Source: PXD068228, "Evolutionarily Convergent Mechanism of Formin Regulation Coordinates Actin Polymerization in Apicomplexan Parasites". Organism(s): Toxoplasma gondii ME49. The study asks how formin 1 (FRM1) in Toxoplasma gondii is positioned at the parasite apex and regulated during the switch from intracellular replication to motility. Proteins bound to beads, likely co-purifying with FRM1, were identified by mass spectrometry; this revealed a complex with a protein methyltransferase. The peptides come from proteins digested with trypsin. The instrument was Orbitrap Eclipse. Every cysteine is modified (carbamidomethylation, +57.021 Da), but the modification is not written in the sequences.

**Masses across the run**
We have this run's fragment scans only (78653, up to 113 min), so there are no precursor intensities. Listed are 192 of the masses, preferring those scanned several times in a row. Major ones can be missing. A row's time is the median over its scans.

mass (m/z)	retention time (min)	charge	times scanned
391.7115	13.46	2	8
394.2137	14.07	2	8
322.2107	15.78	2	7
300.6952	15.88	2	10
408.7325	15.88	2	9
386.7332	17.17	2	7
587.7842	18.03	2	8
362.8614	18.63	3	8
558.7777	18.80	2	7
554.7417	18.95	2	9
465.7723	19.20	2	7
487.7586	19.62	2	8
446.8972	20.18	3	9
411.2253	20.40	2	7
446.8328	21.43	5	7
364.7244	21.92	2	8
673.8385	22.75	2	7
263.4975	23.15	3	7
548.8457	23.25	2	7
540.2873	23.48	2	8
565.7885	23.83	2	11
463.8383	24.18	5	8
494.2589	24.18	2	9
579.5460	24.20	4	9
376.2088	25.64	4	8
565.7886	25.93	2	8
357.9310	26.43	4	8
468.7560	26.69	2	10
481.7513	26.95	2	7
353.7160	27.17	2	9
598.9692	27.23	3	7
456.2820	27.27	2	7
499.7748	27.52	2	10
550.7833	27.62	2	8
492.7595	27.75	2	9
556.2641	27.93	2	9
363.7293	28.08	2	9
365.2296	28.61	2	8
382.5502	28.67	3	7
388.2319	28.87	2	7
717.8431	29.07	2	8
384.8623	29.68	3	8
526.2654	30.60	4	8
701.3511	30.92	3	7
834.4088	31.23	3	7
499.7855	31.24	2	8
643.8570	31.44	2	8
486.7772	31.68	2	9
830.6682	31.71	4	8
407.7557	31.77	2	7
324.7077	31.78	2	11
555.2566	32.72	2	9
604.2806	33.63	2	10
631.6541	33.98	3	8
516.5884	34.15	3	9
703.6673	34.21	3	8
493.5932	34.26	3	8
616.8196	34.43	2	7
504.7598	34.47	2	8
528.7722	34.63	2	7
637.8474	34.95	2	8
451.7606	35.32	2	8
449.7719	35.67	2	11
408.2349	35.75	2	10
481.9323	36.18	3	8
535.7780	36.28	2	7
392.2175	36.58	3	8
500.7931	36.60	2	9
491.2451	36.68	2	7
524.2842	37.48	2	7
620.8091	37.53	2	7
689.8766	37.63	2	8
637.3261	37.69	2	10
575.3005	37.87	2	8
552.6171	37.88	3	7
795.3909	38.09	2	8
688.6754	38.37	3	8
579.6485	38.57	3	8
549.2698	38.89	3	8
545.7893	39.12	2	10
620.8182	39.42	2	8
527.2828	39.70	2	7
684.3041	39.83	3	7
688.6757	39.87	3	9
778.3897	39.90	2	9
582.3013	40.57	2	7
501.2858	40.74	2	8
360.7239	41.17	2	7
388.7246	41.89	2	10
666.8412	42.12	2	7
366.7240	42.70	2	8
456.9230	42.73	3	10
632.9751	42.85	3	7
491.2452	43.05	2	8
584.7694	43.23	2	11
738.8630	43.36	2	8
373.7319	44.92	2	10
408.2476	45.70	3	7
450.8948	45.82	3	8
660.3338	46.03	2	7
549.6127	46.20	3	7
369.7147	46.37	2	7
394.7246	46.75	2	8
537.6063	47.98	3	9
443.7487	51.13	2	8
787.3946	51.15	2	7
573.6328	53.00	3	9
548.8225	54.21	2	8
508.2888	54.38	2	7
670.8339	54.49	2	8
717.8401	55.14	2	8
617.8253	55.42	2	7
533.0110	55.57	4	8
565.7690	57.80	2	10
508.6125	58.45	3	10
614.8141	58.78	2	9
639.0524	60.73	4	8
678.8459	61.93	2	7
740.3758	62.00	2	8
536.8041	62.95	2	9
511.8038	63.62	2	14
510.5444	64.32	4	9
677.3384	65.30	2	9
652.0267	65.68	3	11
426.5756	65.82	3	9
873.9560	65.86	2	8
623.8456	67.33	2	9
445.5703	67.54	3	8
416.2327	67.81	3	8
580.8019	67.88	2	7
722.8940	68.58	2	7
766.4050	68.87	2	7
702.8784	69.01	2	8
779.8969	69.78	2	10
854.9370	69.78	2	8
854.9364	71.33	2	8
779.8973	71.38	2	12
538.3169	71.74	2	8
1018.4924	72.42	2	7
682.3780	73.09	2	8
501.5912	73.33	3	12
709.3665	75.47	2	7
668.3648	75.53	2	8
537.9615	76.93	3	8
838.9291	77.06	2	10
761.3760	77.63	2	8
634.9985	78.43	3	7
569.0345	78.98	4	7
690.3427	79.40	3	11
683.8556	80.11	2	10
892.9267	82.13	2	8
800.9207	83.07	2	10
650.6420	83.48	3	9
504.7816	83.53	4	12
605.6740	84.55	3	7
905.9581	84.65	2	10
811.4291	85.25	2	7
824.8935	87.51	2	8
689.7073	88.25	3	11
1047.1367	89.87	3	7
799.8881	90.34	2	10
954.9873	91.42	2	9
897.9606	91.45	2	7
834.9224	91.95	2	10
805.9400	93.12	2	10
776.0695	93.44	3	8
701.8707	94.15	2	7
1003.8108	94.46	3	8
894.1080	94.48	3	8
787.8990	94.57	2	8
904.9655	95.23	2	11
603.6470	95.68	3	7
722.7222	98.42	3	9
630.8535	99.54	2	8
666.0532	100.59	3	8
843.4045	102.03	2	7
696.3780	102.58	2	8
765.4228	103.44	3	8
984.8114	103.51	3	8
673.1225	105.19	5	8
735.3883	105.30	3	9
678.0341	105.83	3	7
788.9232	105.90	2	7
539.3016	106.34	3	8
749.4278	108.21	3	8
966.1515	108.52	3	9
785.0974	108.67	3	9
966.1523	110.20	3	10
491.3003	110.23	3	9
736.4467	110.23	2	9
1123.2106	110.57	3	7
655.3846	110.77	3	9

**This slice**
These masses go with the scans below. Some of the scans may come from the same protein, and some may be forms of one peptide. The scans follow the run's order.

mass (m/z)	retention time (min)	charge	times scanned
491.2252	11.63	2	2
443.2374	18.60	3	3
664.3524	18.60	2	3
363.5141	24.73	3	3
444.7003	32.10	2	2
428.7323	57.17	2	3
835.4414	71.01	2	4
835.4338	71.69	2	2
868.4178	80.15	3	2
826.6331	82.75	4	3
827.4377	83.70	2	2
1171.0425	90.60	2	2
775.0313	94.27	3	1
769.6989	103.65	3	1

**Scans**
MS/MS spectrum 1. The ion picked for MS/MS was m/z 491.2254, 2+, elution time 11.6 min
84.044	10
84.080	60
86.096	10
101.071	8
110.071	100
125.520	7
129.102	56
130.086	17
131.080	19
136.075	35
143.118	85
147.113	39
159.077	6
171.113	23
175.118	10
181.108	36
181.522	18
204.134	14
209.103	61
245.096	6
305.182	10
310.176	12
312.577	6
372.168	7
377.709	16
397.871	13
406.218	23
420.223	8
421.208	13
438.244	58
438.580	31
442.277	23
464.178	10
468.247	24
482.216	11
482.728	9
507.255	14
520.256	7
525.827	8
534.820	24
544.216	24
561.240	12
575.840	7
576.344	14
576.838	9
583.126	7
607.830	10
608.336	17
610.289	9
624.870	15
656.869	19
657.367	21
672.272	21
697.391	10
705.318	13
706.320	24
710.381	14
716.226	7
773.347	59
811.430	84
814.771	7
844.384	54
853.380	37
Assigned peaks: 147.113 [y1], 310.176 [y2], 610.289 [y5], 773.347 [y6], 844.384 [y7], 209.103 [b2], 372.168 [b3], 544.216 [b5], 672.272 [b6], 129.102 [y1-H2O], 130.086 [y1-NH3], 420.223 [y3-H2O], 421.208 [y3-NH3], 181.108 [a2], 482.216 [precursor-H2O^2], 464.178 [internal-YGDQ], 84.044 [Q-NH3 immonium], 84.080 [K-NH3 immonium], 101.071 [Q immonium], 110.071 [H immonium], 136.075 [Y immonium]
ID: HAYGDQYK
Estimated confidence: 99%
Source protein: isocitrate dehydrogenase (NADP(+)) (TGME49_313140, S8EUA8)

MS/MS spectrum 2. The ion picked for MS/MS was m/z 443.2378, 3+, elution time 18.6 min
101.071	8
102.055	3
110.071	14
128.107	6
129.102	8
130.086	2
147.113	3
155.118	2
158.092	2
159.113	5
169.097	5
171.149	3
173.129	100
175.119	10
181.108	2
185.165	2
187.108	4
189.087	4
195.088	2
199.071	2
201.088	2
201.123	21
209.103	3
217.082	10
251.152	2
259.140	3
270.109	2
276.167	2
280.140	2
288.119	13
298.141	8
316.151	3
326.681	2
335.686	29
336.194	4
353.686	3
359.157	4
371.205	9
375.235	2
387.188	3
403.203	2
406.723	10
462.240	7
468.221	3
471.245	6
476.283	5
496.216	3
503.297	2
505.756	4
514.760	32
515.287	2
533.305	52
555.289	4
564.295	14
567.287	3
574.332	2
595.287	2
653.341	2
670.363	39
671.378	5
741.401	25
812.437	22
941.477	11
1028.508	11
Assigned peaks: 175.119 [y1], 276.167 [y2], 375.235 [y3], 476.283 [y4], 533.305 [y5], 670.363 [y6], 335.686 [y6^2], 741.401 [y7], 371.205 [y7^2], 812.437 [y8], 406.723 [y8^2], 941.477 [y9], 471.245 [y9^2], 1028.508 [y10], 514.760 [y10^2], 564.295 [y11^2], 201.123 [b2], 158.092 [y1-NH3], 259.140 [y2-NH3], 653.341 [y6-NH3], 326.681 [y6-H2O^2], 462.240 [y9-H2O^2], 505.756 [y10-H2O^2], 555.289 [y11-H2O^2], 173.129 [a2], 159.113 [internal-VS-CO], 169.097 [internal-VS-H2O], 181.108 [internal-AH-CO], 187.108 [internal-VS], 189.087 [internal-SE-CO], 195.088 [internal-HG], 199.071 [internal-SE-H2O], 201.088 [internal-EA], 209.103 [internal-AH], 217.082 [internal-SE], 270.109 [internal-SEA-H2O], 280.140 [internal-AAH], 288.119 [internal-SEA], 298.141 [internal-VSE-H2O], 316.151 [internal-VSE], 359.157 [internal-SEAA], 387.188 [internal-VSEA], 102.055 [E immonium], 110.071 [H immonium]
ID: TVVSEAAHGTVTR
Estimated confidence: 99%
Source protein: isocitrate dehydrogenase (NADP(+)) (TGME49_313140, S8EUA8)

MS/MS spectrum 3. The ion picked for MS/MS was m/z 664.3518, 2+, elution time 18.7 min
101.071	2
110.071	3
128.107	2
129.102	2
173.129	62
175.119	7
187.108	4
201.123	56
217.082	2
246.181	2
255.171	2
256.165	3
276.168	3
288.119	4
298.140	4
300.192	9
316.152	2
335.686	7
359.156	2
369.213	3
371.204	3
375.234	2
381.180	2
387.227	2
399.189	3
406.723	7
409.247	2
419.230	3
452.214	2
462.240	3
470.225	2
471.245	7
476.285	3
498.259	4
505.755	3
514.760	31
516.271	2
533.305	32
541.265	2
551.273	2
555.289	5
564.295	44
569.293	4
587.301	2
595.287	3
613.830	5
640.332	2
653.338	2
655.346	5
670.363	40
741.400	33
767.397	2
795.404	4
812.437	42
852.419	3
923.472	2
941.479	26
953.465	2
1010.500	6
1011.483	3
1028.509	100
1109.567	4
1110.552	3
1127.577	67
Same neutral mass as scan 2, at another charge and at about the same time. Recurring here: that scan's y7^2, y8, y8^2, y9, y9^2, y10, y10^2 and y11^2.
Assigned peaks: 175.119 [y1], 276.168 [y2], 375.234 [y3], 476.285 [y4], 533.305 [y5], 670.363 [y6], 335.686 [y6^2], 741.400 [y7], 371.204 [y7^2], 812.437 [y8], 406.723 [y8^2], 941.479 [y9], 471.245 [y9^2], 1028.509 [y10], 514.760 [y10^2], 1127.577 [y11], 564.295 [y11^2], 613.830 [y12^2], 201.123 [b2], 300.192 [b3], 387.227 [b4], 516.271 [b5], 587.301 [b6], 795.404 [b8], 852.419 [b9], 953.465 [b10], 653.338 [y6-NH3], 923.472 [y9-H2O], 462.240 [y9-H2O^2], 1010.500 [y10-H2O], 1011.483 [y10-NH3], 505.755 [y10-H2O^2], 1109.567 [y11-H2O], 1110.552 [y11-NH3], 555.289 [y11-H2O^2], 369.213 [b4-H2O], 498.259 [b5-H2O], 569.293 [b6-H2O], 640.332 [b7-H2O], 173.129 [a2], 655.346 [precursor-H2O^2], 187.108 [internal-VS], 217.082 [internal-SE], 288.119 [internal-SEA], 298.140 [internal-VSE-H2O], 316.152 [internal-VSE], 359.156 [internal-SEAA], 110.071 [H immonium]
ID: TVVSEAAHGTVTR
Estimated confidence: 99%
Source protein: isocitrate dehydrogenase (NADP(+)) (TGME49_313140, S8EUA8)

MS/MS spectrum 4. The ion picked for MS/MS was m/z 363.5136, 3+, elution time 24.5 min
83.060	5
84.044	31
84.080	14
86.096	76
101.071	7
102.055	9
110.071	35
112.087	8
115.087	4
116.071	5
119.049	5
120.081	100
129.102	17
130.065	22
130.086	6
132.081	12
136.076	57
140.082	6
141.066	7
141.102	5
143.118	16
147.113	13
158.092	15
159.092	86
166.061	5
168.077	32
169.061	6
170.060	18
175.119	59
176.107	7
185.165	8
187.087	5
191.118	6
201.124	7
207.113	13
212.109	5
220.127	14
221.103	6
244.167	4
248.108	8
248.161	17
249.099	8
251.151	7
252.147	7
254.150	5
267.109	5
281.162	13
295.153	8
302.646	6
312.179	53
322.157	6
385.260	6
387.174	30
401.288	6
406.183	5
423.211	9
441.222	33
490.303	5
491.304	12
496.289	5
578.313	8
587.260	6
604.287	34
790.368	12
Assigned peaks: 175.119 [y1], 312.179 [y2], 441.222 [y3], 604.287 [y4], 302.646 [y4^2], 790.368 [y5], 295.153 [y2-NH3], 423.211 [y3-H2O], 212.109 [y3-H2O^2], 587.260 [y4-NH3], 387.174 [y5-NH3^2], 168.077 [b2-H2O], 169.061 [b2-NH3], 281.162 [b3-H2O], 101.071 [a1], 158.092 [a2], 249.099 [internal-EH-H2O], 267.109 [internal-EH], 84.044 [E-H2O immonium], 86.096 [L/I immonium], 102.055 [E immonium], 110.071 [H immonium], 112.087 [R-NH3 immonium], 136.076 [Y immonium], 159.092 [W immonium]
ID: QGIWYEHR
Estimated confidence: 99%
Source protein: isocitrate dehydrogenase (NADP(+)) (TGME49_313140, S8EUA8)

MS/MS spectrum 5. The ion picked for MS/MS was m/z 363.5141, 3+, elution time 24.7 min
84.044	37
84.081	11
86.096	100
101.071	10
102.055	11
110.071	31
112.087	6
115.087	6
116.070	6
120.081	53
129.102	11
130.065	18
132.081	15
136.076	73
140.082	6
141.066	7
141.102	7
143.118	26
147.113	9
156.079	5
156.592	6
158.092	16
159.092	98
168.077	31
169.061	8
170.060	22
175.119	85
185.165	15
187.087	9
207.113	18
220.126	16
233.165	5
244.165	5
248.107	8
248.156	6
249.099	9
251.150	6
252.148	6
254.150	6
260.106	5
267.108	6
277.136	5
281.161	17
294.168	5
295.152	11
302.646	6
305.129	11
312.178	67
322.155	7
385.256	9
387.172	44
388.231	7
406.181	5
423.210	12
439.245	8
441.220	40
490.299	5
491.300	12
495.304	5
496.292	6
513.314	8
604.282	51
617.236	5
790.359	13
The same precursor as scan 4 and at about the same time. Recurring here: scan 4's y1, y2, y3, y4, y4^2 and y5.
Assigned peaks: 175.119 [y1], 312.178 [y2], 156.592 [y2^2], 441.220 [y3], 604.282 [y4], 302.646 [y4^2], 790.359 [y5], 294.168 [y2-H2O], 295.152 [y2-NH3], 423.210 [y3-H2O], 387.172 [y5-NH3^2], 168.077 [b2-H2O], 169.061 [b2-NH3], 281.161 [b3-H2O], 101.071 [a1], 158.092 [a2], 249.099 [internal-EH-H2O], 267.108 [internal-EH], 84.044 [E-H2O immonium], 86.096 [L/I immonium], 102.055 [E immonium], 110.071 [H immonium], 112.087 [R-NH3 immonium], 136.076 [Y immonium], 159.092 [W immonium]
ID: QGIWYEHR
Estimated confidence: 99%
Source protein: isocitrate dehydrogenase (NADP(+)) (TGME49_313140, S8EUA8)

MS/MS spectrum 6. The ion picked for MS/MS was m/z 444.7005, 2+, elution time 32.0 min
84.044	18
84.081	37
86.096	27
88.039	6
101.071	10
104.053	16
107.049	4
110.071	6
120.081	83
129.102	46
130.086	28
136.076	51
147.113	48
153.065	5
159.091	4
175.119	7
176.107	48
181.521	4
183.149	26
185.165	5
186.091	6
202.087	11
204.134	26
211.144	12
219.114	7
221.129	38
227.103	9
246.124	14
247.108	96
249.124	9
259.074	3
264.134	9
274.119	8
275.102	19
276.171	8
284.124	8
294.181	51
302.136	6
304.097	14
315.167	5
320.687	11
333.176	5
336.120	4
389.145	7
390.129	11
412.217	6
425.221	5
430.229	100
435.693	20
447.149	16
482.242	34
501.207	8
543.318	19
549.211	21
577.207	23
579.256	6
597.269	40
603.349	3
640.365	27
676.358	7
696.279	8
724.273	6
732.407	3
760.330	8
Assigned peaks: 147.113 [y1], 294.181 [y2], 425.221 [y3], 482.242 [y4], 597.269 [y5], 760.330 [y6], 129.102 [y1-H2O], 130.086 [y1-NH3], 276.171 [y2-H2O], 579.256 [y5-H2O], 274.119 [b2-H2O], 275.102 [b2-NH3], 389.145 [b3-H2O], 390.129 [b3-NH3], 447.149 [b4-NH3], 577.207 [b5-H2O], 724.273 [b6-H2O], 101.071 [a1], 264.134 [a2], 435.693 [precursor-H2O^2], 304.097 [internal-DGM], 336.120 [internal-YDG], 84.044 [Q-NH3 immonium], 84.081 [K-NH3 immonium], 88.039 [D immonium], 104.053 [M immonium], 120.081 [F immonium], 136.076 [Y immonium]
ID: QYDGMFK
Estimated confidence: 99%
Source protein: isocitrate dehydrogenase (NADP(+)) (TGME49_313140, S8EUA8)

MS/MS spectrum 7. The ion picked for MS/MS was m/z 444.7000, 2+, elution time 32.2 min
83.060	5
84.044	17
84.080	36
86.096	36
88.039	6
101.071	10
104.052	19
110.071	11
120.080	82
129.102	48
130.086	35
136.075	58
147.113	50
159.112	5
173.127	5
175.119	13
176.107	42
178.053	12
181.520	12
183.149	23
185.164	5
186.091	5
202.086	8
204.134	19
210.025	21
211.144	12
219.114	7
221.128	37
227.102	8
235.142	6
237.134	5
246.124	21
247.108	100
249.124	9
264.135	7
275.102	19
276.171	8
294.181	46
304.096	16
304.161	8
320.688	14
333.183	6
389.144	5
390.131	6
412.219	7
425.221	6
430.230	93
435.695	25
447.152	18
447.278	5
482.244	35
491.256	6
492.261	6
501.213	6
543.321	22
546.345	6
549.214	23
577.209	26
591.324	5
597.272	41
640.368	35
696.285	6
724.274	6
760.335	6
The same precursor as scan 6 and at about the same time. Recurring here: scan 6's y1, y2, y3, y4, y5 and y6.
Assigned peaks: 147.113 [y1], 294.181 [y2], 425.221 [y3], 482.244 [y4], 597.272 [y5], 760.335 [y6], 129.102 [y1-H2O], 130.086 [y1-NH3], 276.171 [y2-H2O], 275.102 [b2-NH3], 389.144 [b3-H2O], 390.131 [b3-NH3], 447.152 [b4-NH3], 577.209 [b5-H2O], 724.274 [b6-H2O], 101.071 [a1], 264.135 [a2], 435.695 [precursor-H2O^2], 304.096 [internal-DGM], 84.044 [Q-NH3 immonium], 84.080 [K-NH3 immonium], 88.039 [D immonium], 104.052 [M immonium], 120.080 [F immonium], 136.075 [Y immonium]
ID: QYDGMFK
Estimated confidence: 99%
Source protein: isocitrate dehydrogenase (NADP(+)) (TGME49_313140, S8EUA8)

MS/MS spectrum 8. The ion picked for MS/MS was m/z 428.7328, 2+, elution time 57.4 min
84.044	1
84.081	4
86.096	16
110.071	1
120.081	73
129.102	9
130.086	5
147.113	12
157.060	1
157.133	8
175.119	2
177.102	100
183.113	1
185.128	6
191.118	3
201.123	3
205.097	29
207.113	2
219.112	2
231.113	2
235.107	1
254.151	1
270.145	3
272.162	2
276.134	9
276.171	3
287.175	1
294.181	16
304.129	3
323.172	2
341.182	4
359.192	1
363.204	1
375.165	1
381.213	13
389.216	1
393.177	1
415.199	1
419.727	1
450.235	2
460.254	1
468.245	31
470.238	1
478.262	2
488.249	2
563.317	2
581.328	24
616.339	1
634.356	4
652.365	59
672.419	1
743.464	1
Assigned peaks: 147.113 [y1], 294.181 [y2], 381.213 [y3], 468.245 [y4], 581.328 [y5], 652.365 [y6], 205.097 [b2], 276.134 [b3], 389.216 [b4], 129.102 [y1-H2O], 130.086 [y1-NH3], 276.171 [y2-H2O], 363.204 [y3-H2O], 450.235 [y4-H2O], 563.317 [y5-H2O], 634.356 [y6-H2O], 177.102 [a2], 419.727 [precursor-H2O^2], 157.133 [internal-AL-CO], 183.113 [internal-LS-H2O], 185.128 [internal-AL], 191.118 [internal-FA-CO], 201.123 [internal-LS], 207.113 [internal-SF-CO], 219.112 [internal-FA], 235.107 [internal-SF], 254.151 [internal-ALS-H2O], 272.162 [internal-ALS], 359.192 [internal-ALSS], 84.081 [K-NH3 immonium], 86.096 [L/I immonium], 120.081 [F immonium]
ID: GFALSSFK
Estimated confidence: 99%
Source protein: isocitrate dehydrogenase (NADP(+)) (TGME49_313140, S8EUA8)

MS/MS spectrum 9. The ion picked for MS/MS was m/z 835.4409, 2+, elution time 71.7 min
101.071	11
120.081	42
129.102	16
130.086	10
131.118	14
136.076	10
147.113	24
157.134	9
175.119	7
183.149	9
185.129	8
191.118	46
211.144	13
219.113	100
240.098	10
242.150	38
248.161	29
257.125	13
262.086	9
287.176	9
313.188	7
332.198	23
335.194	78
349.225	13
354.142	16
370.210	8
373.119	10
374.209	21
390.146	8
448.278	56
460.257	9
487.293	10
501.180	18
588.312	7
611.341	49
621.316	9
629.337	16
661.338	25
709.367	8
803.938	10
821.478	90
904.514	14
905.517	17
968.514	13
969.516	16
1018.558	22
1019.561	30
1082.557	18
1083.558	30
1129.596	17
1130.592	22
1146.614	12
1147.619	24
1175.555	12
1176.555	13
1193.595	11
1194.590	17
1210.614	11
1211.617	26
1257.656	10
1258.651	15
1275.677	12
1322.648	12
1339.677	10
Assigned peaks: 147.113 [y1], 248.161 [y2], 335.194 [y3], 448.278 [y4], 611.341 [y5], 821.478 [y7], 968.514 [y8], 1082.557 [y9], 1210.614 [y10], 219.113 [b2], 332.198 [b3], 460.257 [b4], 588.312 [b5], 129.102 [y1-H2O], 130.086 [y1-NH3], 904.514 [y8-CH4SO], 1018.558 [y9-CH4SO], 1146.614 [y10-CH4SO], 1193.595 [y10-NH3], 191.118 [a2], 157.134 [internal-AL-CO], 183.149 [internal-PL-CO], 185.129 [internal-AL], 211.144 [internal-PL], 242.150 [internal-LQ], 257.125 [internal-QQ], 262.086 [internal-NM[+15.9949]], 313.188 [internal-ALQ], 370.210 [internal-LQQ], 374.209 [internal-PLY], 390.146 [internal-QNM[+15.9949]], 487.293 [internal-PLYL], 101.071 [Q immonium], 120.081 [F immonium], 136.076 [Y immonium]
ID: FALQQNM[+15.9949]PLYLSTK
Estimated confidence: 90%
Source protein: isocitrate dehydrogenase (NADP(+)) (TGME49_313140, S8EUA8)

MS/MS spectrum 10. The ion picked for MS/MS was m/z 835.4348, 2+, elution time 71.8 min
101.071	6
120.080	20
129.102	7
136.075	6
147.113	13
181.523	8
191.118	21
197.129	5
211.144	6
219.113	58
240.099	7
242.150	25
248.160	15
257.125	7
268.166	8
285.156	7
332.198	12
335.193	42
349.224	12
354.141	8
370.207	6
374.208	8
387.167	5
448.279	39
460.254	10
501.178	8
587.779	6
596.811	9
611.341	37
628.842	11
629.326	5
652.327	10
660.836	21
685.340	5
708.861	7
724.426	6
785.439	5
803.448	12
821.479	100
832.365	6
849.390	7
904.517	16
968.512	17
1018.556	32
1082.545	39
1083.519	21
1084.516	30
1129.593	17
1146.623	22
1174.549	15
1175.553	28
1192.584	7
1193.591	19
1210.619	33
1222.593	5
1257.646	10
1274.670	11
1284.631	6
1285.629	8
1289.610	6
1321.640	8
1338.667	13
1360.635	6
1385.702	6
The same precursor as scan 9 and at about the same time. Recurring here: that scan's y2, y3, y4, y5, y7, y8, y9 and y10.
Assigned peaks: 147.113 [y1], 248.160 [y2], 335.193 [y3], 448.279 [y4], 611.341 [y5], 724.426 [y6], 821.479 [y7], 968.512 [y8], 1082.545 [y9], 1210.619 [y10], 1338.667 [y11], 219.113 [b2], 332.198 [b3], 460.254 [b4], 849.390 [b7], 1222.593 [b10], 129.102 [y1-H2O], 904.517 [y8-CH4SO], 1018.556 [y9-CH4SO], 1146.623 [y10-CH4SO], 1193.591 [y10-NH3], 596.811 [y10-H2O^2], 1274.670 [y11-CH4SO], 1321.640 [y11-NH3], 660.836 [y11-H2O^2], 685.340 [b6-NH3], 832.365 [b7-NH3], 191.118 [a2], 211.144 [internal-PL], 242.150 [internal-LQ], 257.125 [internal-QQ], 370.207 [internal-LQQ], 374.208 [internal-PLY], 101.071 [Q immonium], 120.080 [F immonium], 136.075 [Y immonium]
ID: FALQQNM[+15.9949]PLYLSTK
Estimated confidence: 99%
Source protein: isocitrate dehydrogenase (NADP(+)) (TGME49_313140, S8EUA8)

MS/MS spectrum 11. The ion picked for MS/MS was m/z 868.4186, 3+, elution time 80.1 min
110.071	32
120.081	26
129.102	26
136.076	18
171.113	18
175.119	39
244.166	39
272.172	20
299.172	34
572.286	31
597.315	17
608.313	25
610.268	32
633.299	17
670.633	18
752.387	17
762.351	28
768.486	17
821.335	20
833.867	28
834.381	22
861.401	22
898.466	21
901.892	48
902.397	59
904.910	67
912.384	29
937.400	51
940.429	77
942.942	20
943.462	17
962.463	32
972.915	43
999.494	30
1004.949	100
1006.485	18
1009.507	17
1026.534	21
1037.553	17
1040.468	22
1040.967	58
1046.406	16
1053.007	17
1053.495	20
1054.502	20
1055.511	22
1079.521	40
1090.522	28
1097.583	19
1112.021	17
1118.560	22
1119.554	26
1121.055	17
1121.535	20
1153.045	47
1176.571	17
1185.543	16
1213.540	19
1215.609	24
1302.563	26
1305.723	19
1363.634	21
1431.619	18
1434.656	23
Assigned peaks: 244.166 [y2], 633.299 [y6], 762.351 [y7], 962.463 [y9], 1090.522 [y10], 1363.634 [y12], 942.942 [y17^2], 999.494 [y18^2], 1079.521 [y19^2], 1153.045 [y20^2], 171.113 [b2], 299.172 [b3], 129.102 [y1-H2O], 898.466 [y9-CH4SO], 110.071 [H immonium], 120.081 [F immonium]
ID: LGQFCLALEHACIQTVENGAM[+15.9949]PK
Estimated confidence: 99%
Source protein: isocitrate dehydrogenase (NADP(+)) (TGME49_313140, S8EUA8)

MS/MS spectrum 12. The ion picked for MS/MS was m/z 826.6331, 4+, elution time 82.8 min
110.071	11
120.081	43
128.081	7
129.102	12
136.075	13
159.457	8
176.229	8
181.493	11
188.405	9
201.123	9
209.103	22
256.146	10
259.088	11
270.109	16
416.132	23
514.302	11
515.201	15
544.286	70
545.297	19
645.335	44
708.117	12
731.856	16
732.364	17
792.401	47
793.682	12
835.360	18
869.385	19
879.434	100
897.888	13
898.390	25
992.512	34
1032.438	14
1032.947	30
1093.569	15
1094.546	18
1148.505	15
Assigned peaks: 544.286 [y6], 645.335 [y7], 792.401 [y8], 879.434 [y9], 992.512 [y10], 1093.569 [y11], 209.103 [b2], 731.856 [b13^2], 869.385 [b15^2], 897.888 [b16^2], 1032.438 [b19^2], 201.123 [internal-SL], 270.109 [internal-DGP], 110.071 [H immonium], 120.081 [F immonium], 136.075 [Y immonium], 732.364 [b13^2 iso1], 898.390 [b16^2 iso1], 1032.947 [b19^2 iso1]
ID: HAYGDQYKAESLVCDGPGDFTISFTPAGGSR
Estimated confidence: 90%
Source protein: isocitrate dehydrogenase (NADP(+)) (TGME49_313140, S8EUA8)

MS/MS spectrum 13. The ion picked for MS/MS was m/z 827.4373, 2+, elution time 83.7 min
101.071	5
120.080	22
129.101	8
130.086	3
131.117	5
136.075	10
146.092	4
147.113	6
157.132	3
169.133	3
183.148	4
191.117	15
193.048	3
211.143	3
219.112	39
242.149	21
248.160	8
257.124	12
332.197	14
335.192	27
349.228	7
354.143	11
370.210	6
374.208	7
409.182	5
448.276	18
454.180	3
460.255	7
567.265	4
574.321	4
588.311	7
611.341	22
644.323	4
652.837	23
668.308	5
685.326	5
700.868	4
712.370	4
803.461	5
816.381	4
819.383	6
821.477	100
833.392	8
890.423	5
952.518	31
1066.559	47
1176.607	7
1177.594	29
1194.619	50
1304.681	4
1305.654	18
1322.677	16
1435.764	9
Against scan 10, this peptide measures about 15.99 Da lighter. The peaks in common include that scan's b3, b4, y1, y2, y3, y4, y5 and y7. Shifted by that mass: scan 10's b7 to 833.392, y8 to 952.518, y9 to 1066.559, y10 to 1194.619, y11 to 1322.677.
Assigned peaks: 147.113 [y1], 248.160 [y2], 335.192 [y3], 448.276 [y4], 611.341 [y5], 821.477 [y7], 952.518 [y8], 1066.559 [y9], 1194.619 [y10], 1322.677 [y11], 1435.764 [y12], 219.112 [b2], 332.197 [b3], 460.255 [b4], 588.311 [b5], 833.392 [b7], 129.101 [y1-H2O], 130.086 [y1-NH3], 803.461 [y7-H2O], 1176.607 [y10-H2O], 1177.594 [y10-NH3], 1305.654 [y11-NH3], 652.837 [y11-H2O^2], 685.326 [b6-NH3], 191.117 [a2], 183.148 [internal-PL-CO], 211.143 [internal-PL], 242.149 [internal-LQ], 257.124 [internal-QQ], 370.210 [internal-LQQ], 374.208 [internal-PLY], 574.321 [internal-PLYLS], 101.071 [Q immonium], 120.080 [F immonium], 136.075 [Y immonium]
ID: FALQQNMPLYLSTK
Estimated confidence: 99%
Source protein: isocitrate dehydrogenase (NADP(+)) (TGME49_313140, S8EUA8)

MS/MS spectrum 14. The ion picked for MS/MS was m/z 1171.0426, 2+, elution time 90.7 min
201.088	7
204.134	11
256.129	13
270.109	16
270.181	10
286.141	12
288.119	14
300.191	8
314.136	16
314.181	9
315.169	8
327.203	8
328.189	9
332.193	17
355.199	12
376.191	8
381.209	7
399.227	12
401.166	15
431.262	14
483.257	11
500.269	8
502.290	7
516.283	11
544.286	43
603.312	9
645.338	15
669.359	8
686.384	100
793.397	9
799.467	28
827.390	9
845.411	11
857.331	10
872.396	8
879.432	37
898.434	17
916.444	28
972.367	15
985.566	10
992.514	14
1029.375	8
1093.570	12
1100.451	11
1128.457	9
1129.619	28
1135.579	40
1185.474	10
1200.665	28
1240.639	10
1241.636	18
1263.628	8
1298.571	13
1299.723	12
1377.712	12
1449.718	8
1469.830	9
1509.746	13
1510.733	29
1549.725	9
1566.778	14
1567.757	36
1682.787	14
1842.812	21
Against scan 12, this peptide measures about 962.43 Da lighter. Shared peaks include that scan's y6, y7, y9, y10 and y11.
Assigned peaks: 376.191 [y4], 544.286 [y6], 645.338 [y7], 879.432 [y9], 992.514 [y10], 1093.570 [y11], 1240.639 [y12], 1509.746 [y15], 1566.778 [y16], 201.088 [b2], 288.119 [b3], 500.269 [b5], 1549.725 [y16-NH3], 270.109 [b3-H2O], 300.191 [internal-SLV]
ID: AESLVCDGPGDFTISFTPAGGSR
Estimated confidence: 99%
Source protein: isocitrate dehydrogenase (NADP(+)) (TGME49_313140, S8EUA8)

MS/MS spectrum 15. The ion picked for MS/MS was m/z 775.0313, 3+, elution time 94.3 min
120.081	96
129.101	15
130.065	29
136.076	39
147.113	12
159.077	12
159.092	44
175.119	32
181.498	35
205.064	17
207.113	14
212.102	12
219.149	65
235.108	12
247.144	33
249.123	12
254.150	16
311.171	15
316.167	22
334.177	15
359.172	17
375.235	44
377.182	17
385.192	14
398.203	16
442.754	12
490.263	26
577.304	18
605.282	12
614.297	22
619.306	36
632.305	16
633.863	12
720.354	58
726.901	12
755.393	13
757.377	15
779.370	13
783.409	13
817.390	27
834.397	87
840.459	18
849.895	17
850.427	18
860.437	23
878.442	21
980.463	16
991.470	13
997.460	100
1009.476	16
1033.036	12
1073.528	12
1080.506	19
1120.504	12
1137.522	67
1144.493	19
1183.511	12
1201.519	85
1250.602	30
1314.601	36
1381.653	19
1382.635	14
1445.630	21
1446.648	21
Assigned peaks: 175.119 [y1], 375.235 [y3], 490.263 [y4], 619.306 [y5], 720.354 [y6], 834.397 [y7], 997.460 [y8], 1144.493 [y9], 1201.519 [y10], 1314.601 [y11], 1445.630 [y12], 849.895 [y15^2], 247.144 [b2], 334.177 [b3], 779.370 [b8], 878.442 [b9], 1009.476 [b10], 1137.522 [y10-CH4SO], 1183.511 [y10-H2O], 1250.602 [y11-CH4SO], 316.167 [b3-H2O], 860.437 [b9-H2O], 991.470 [b10-H2O], 219.149 [a2], 205.064 [internal-GM[+15.9949]], 207.113 [internal-FS-CO], 212.102 [internal-GPG], 235.108 [internal-FS], 254.150 [internal-PGV], 311.171 [internal-GPGV], 385.192 [internal-PGVM], 120.081 [F immonium], 136.076 [Y immonium]
ID: VFSFSGPGVMLGM[+15.9949]YNTEDSIR
Estimated confidence: 99%
Source protein: isocitrate dehydrogenase (NADP(+)) (TGME49_313140, S8EUA8)

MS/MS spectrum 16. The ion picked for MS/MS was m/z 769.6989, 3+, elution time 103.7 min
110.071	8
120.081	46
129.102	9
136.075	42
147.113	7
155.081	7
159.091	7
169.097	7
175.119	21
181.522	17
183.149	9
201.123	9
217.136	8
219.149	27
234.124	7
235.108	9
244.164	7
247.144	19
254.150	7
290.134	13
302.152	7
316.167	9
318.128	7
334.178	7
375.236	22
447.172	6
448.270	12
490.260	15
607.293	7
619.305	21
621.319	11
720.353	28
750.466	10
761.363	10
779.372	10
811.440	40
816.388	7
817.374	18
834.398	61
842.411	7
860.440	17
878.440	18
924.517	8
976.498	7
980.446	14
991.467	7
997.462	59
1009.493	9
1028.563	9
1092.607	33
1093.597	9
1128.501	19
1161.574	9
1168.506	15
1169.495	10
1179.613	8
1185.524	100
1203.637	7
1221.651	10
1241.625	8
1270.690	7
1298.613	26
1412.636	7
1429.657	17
Relative to scan 15, this peptide measures about 16.00 Da lighter. Shared peaks include scan 15's b10, y1, y3, y4, y5, y6, y7 and y8. Moved by the same mass: that scan's y9 to 1128.501, y10 to 1185.524, y11 to 1298.613, y12 to 1429.657.
Assigned peaks: 175.119 [y1], 375.236 [y3], 490.260 [y4], 619.305 [y5], 720.353 [y6], 834.398 [y7], 997.462 [y8], 1128.501 [y9], 1185.524 [y10], 1298.613 [y11], 1429.657 [y12], 247.144 [b2], 334.178 [b3], 779.372 [b8], 878.440 [b9], 1009.493 [b10], 816.388 [y7-H2O], 817.374 [y7-NH3], 980.446 [y8-NH3], 1168.506 [y10-NH3], 1412.636 [y12-NH3], 316.167 [b3-H2O], 607.293 [b6-H2O], 761.363 [b8-H2O], 860.440 [b9-H2O], 991.467 [b10-H2O], 1161.574 [b12-H2O], 219.149 [a2], 155.081 [internal-GP], 201.123 [internal-SI], 235.108 [internal-FS], 254.150 [internal-PGV], 302.152 [internal-MLG], 120.081 [F immonium], 136.075 [Y immonium]
ID: VFSFSGPGVMLGMYNTEDSIR
Estimated confidence: 99%
Source protein: isocitrate dehydrogenase (NADP(+)) (TGME49_313140, S8EUA8)

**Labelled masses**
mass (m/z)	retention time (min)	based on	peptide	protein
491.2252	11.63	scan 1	HAYGDQYK	isocitrate dehydrogenase (NADP(+)) (S8EUA8)
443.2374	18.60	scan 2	TVVSEAAHGTVTR	isocitrate dehydrogenase (NADP(+)) (S8EUA8)
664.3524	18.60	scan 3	TVVSEAAHGTVTR	isocitrate dehydrogenase (NADP(+)) (S8EUA8)
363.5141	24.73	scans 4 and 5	QGIWYEHR	isocitrate dehydrogenase (NADP(+)) (S8EUA8)
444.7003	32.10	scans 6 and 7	QYDGMFK	isocitrate dehydrogenase (NADP(+)) (S8EUA8)
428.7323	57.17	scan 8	GFALSSFK	isocitrate dehydrogenase (NADP(+)) (S8EUA8)
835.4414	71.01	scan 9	FALQQNM[+15.9949]PLYLSTK	isocitrate dehydrogenase (NADP(+)) (S8EUA8)
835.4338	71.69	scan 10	FALQQNM[+15.9949]PLYLSTK	isocitrate dehydrogenase (NADP(+)) (S8EUA8)
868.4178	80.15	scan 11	LGQFCLALEHACIQTVENGAM[+15.9949]PK	isocitrate dehydrogenase (NADP(+)) (S8EUA8)
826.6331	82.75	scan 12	HAYGDQYKAESLVCDGPGDFTISFTPAGGSR	isocitrate dehydrogenase (NADP(+)) (S8EUA8)
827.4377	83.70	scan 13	FALQQNMPLYLSTK	isocitrate dehydrogenase (NADP(+)) (S8EUA8)
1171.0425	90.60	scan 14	AESLVCDGPGDFTISFTPAGGSR	isocitrate dehydrogenase (NADP(+)) (S8EUA8)
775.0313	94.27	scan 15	VFSFSGPGVMLGM[+15.9949]YNTEDSIR	isocitrate dehydrogenase (NADP(+)) (S8EUA8)
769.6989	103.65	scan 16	VFSFSGPGVMLGMYNTEDSIR	isocitrate dehydrogenase (NADP(+)) (S8EUA8)

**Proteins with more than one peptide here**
- Scans 1, 2, 3, 4, 5, 6, 7, 8, 9, 10, 11, 12, 13, 14, 15 and 16: 10 peptides of isocitrate dehydrogenase (NADP(+)) (TGME49_313140, S8EUA8). These scans cover residues 305-335, 340-382, 388-394, 412-419, 472-484 and 522-544 of its 621 residues.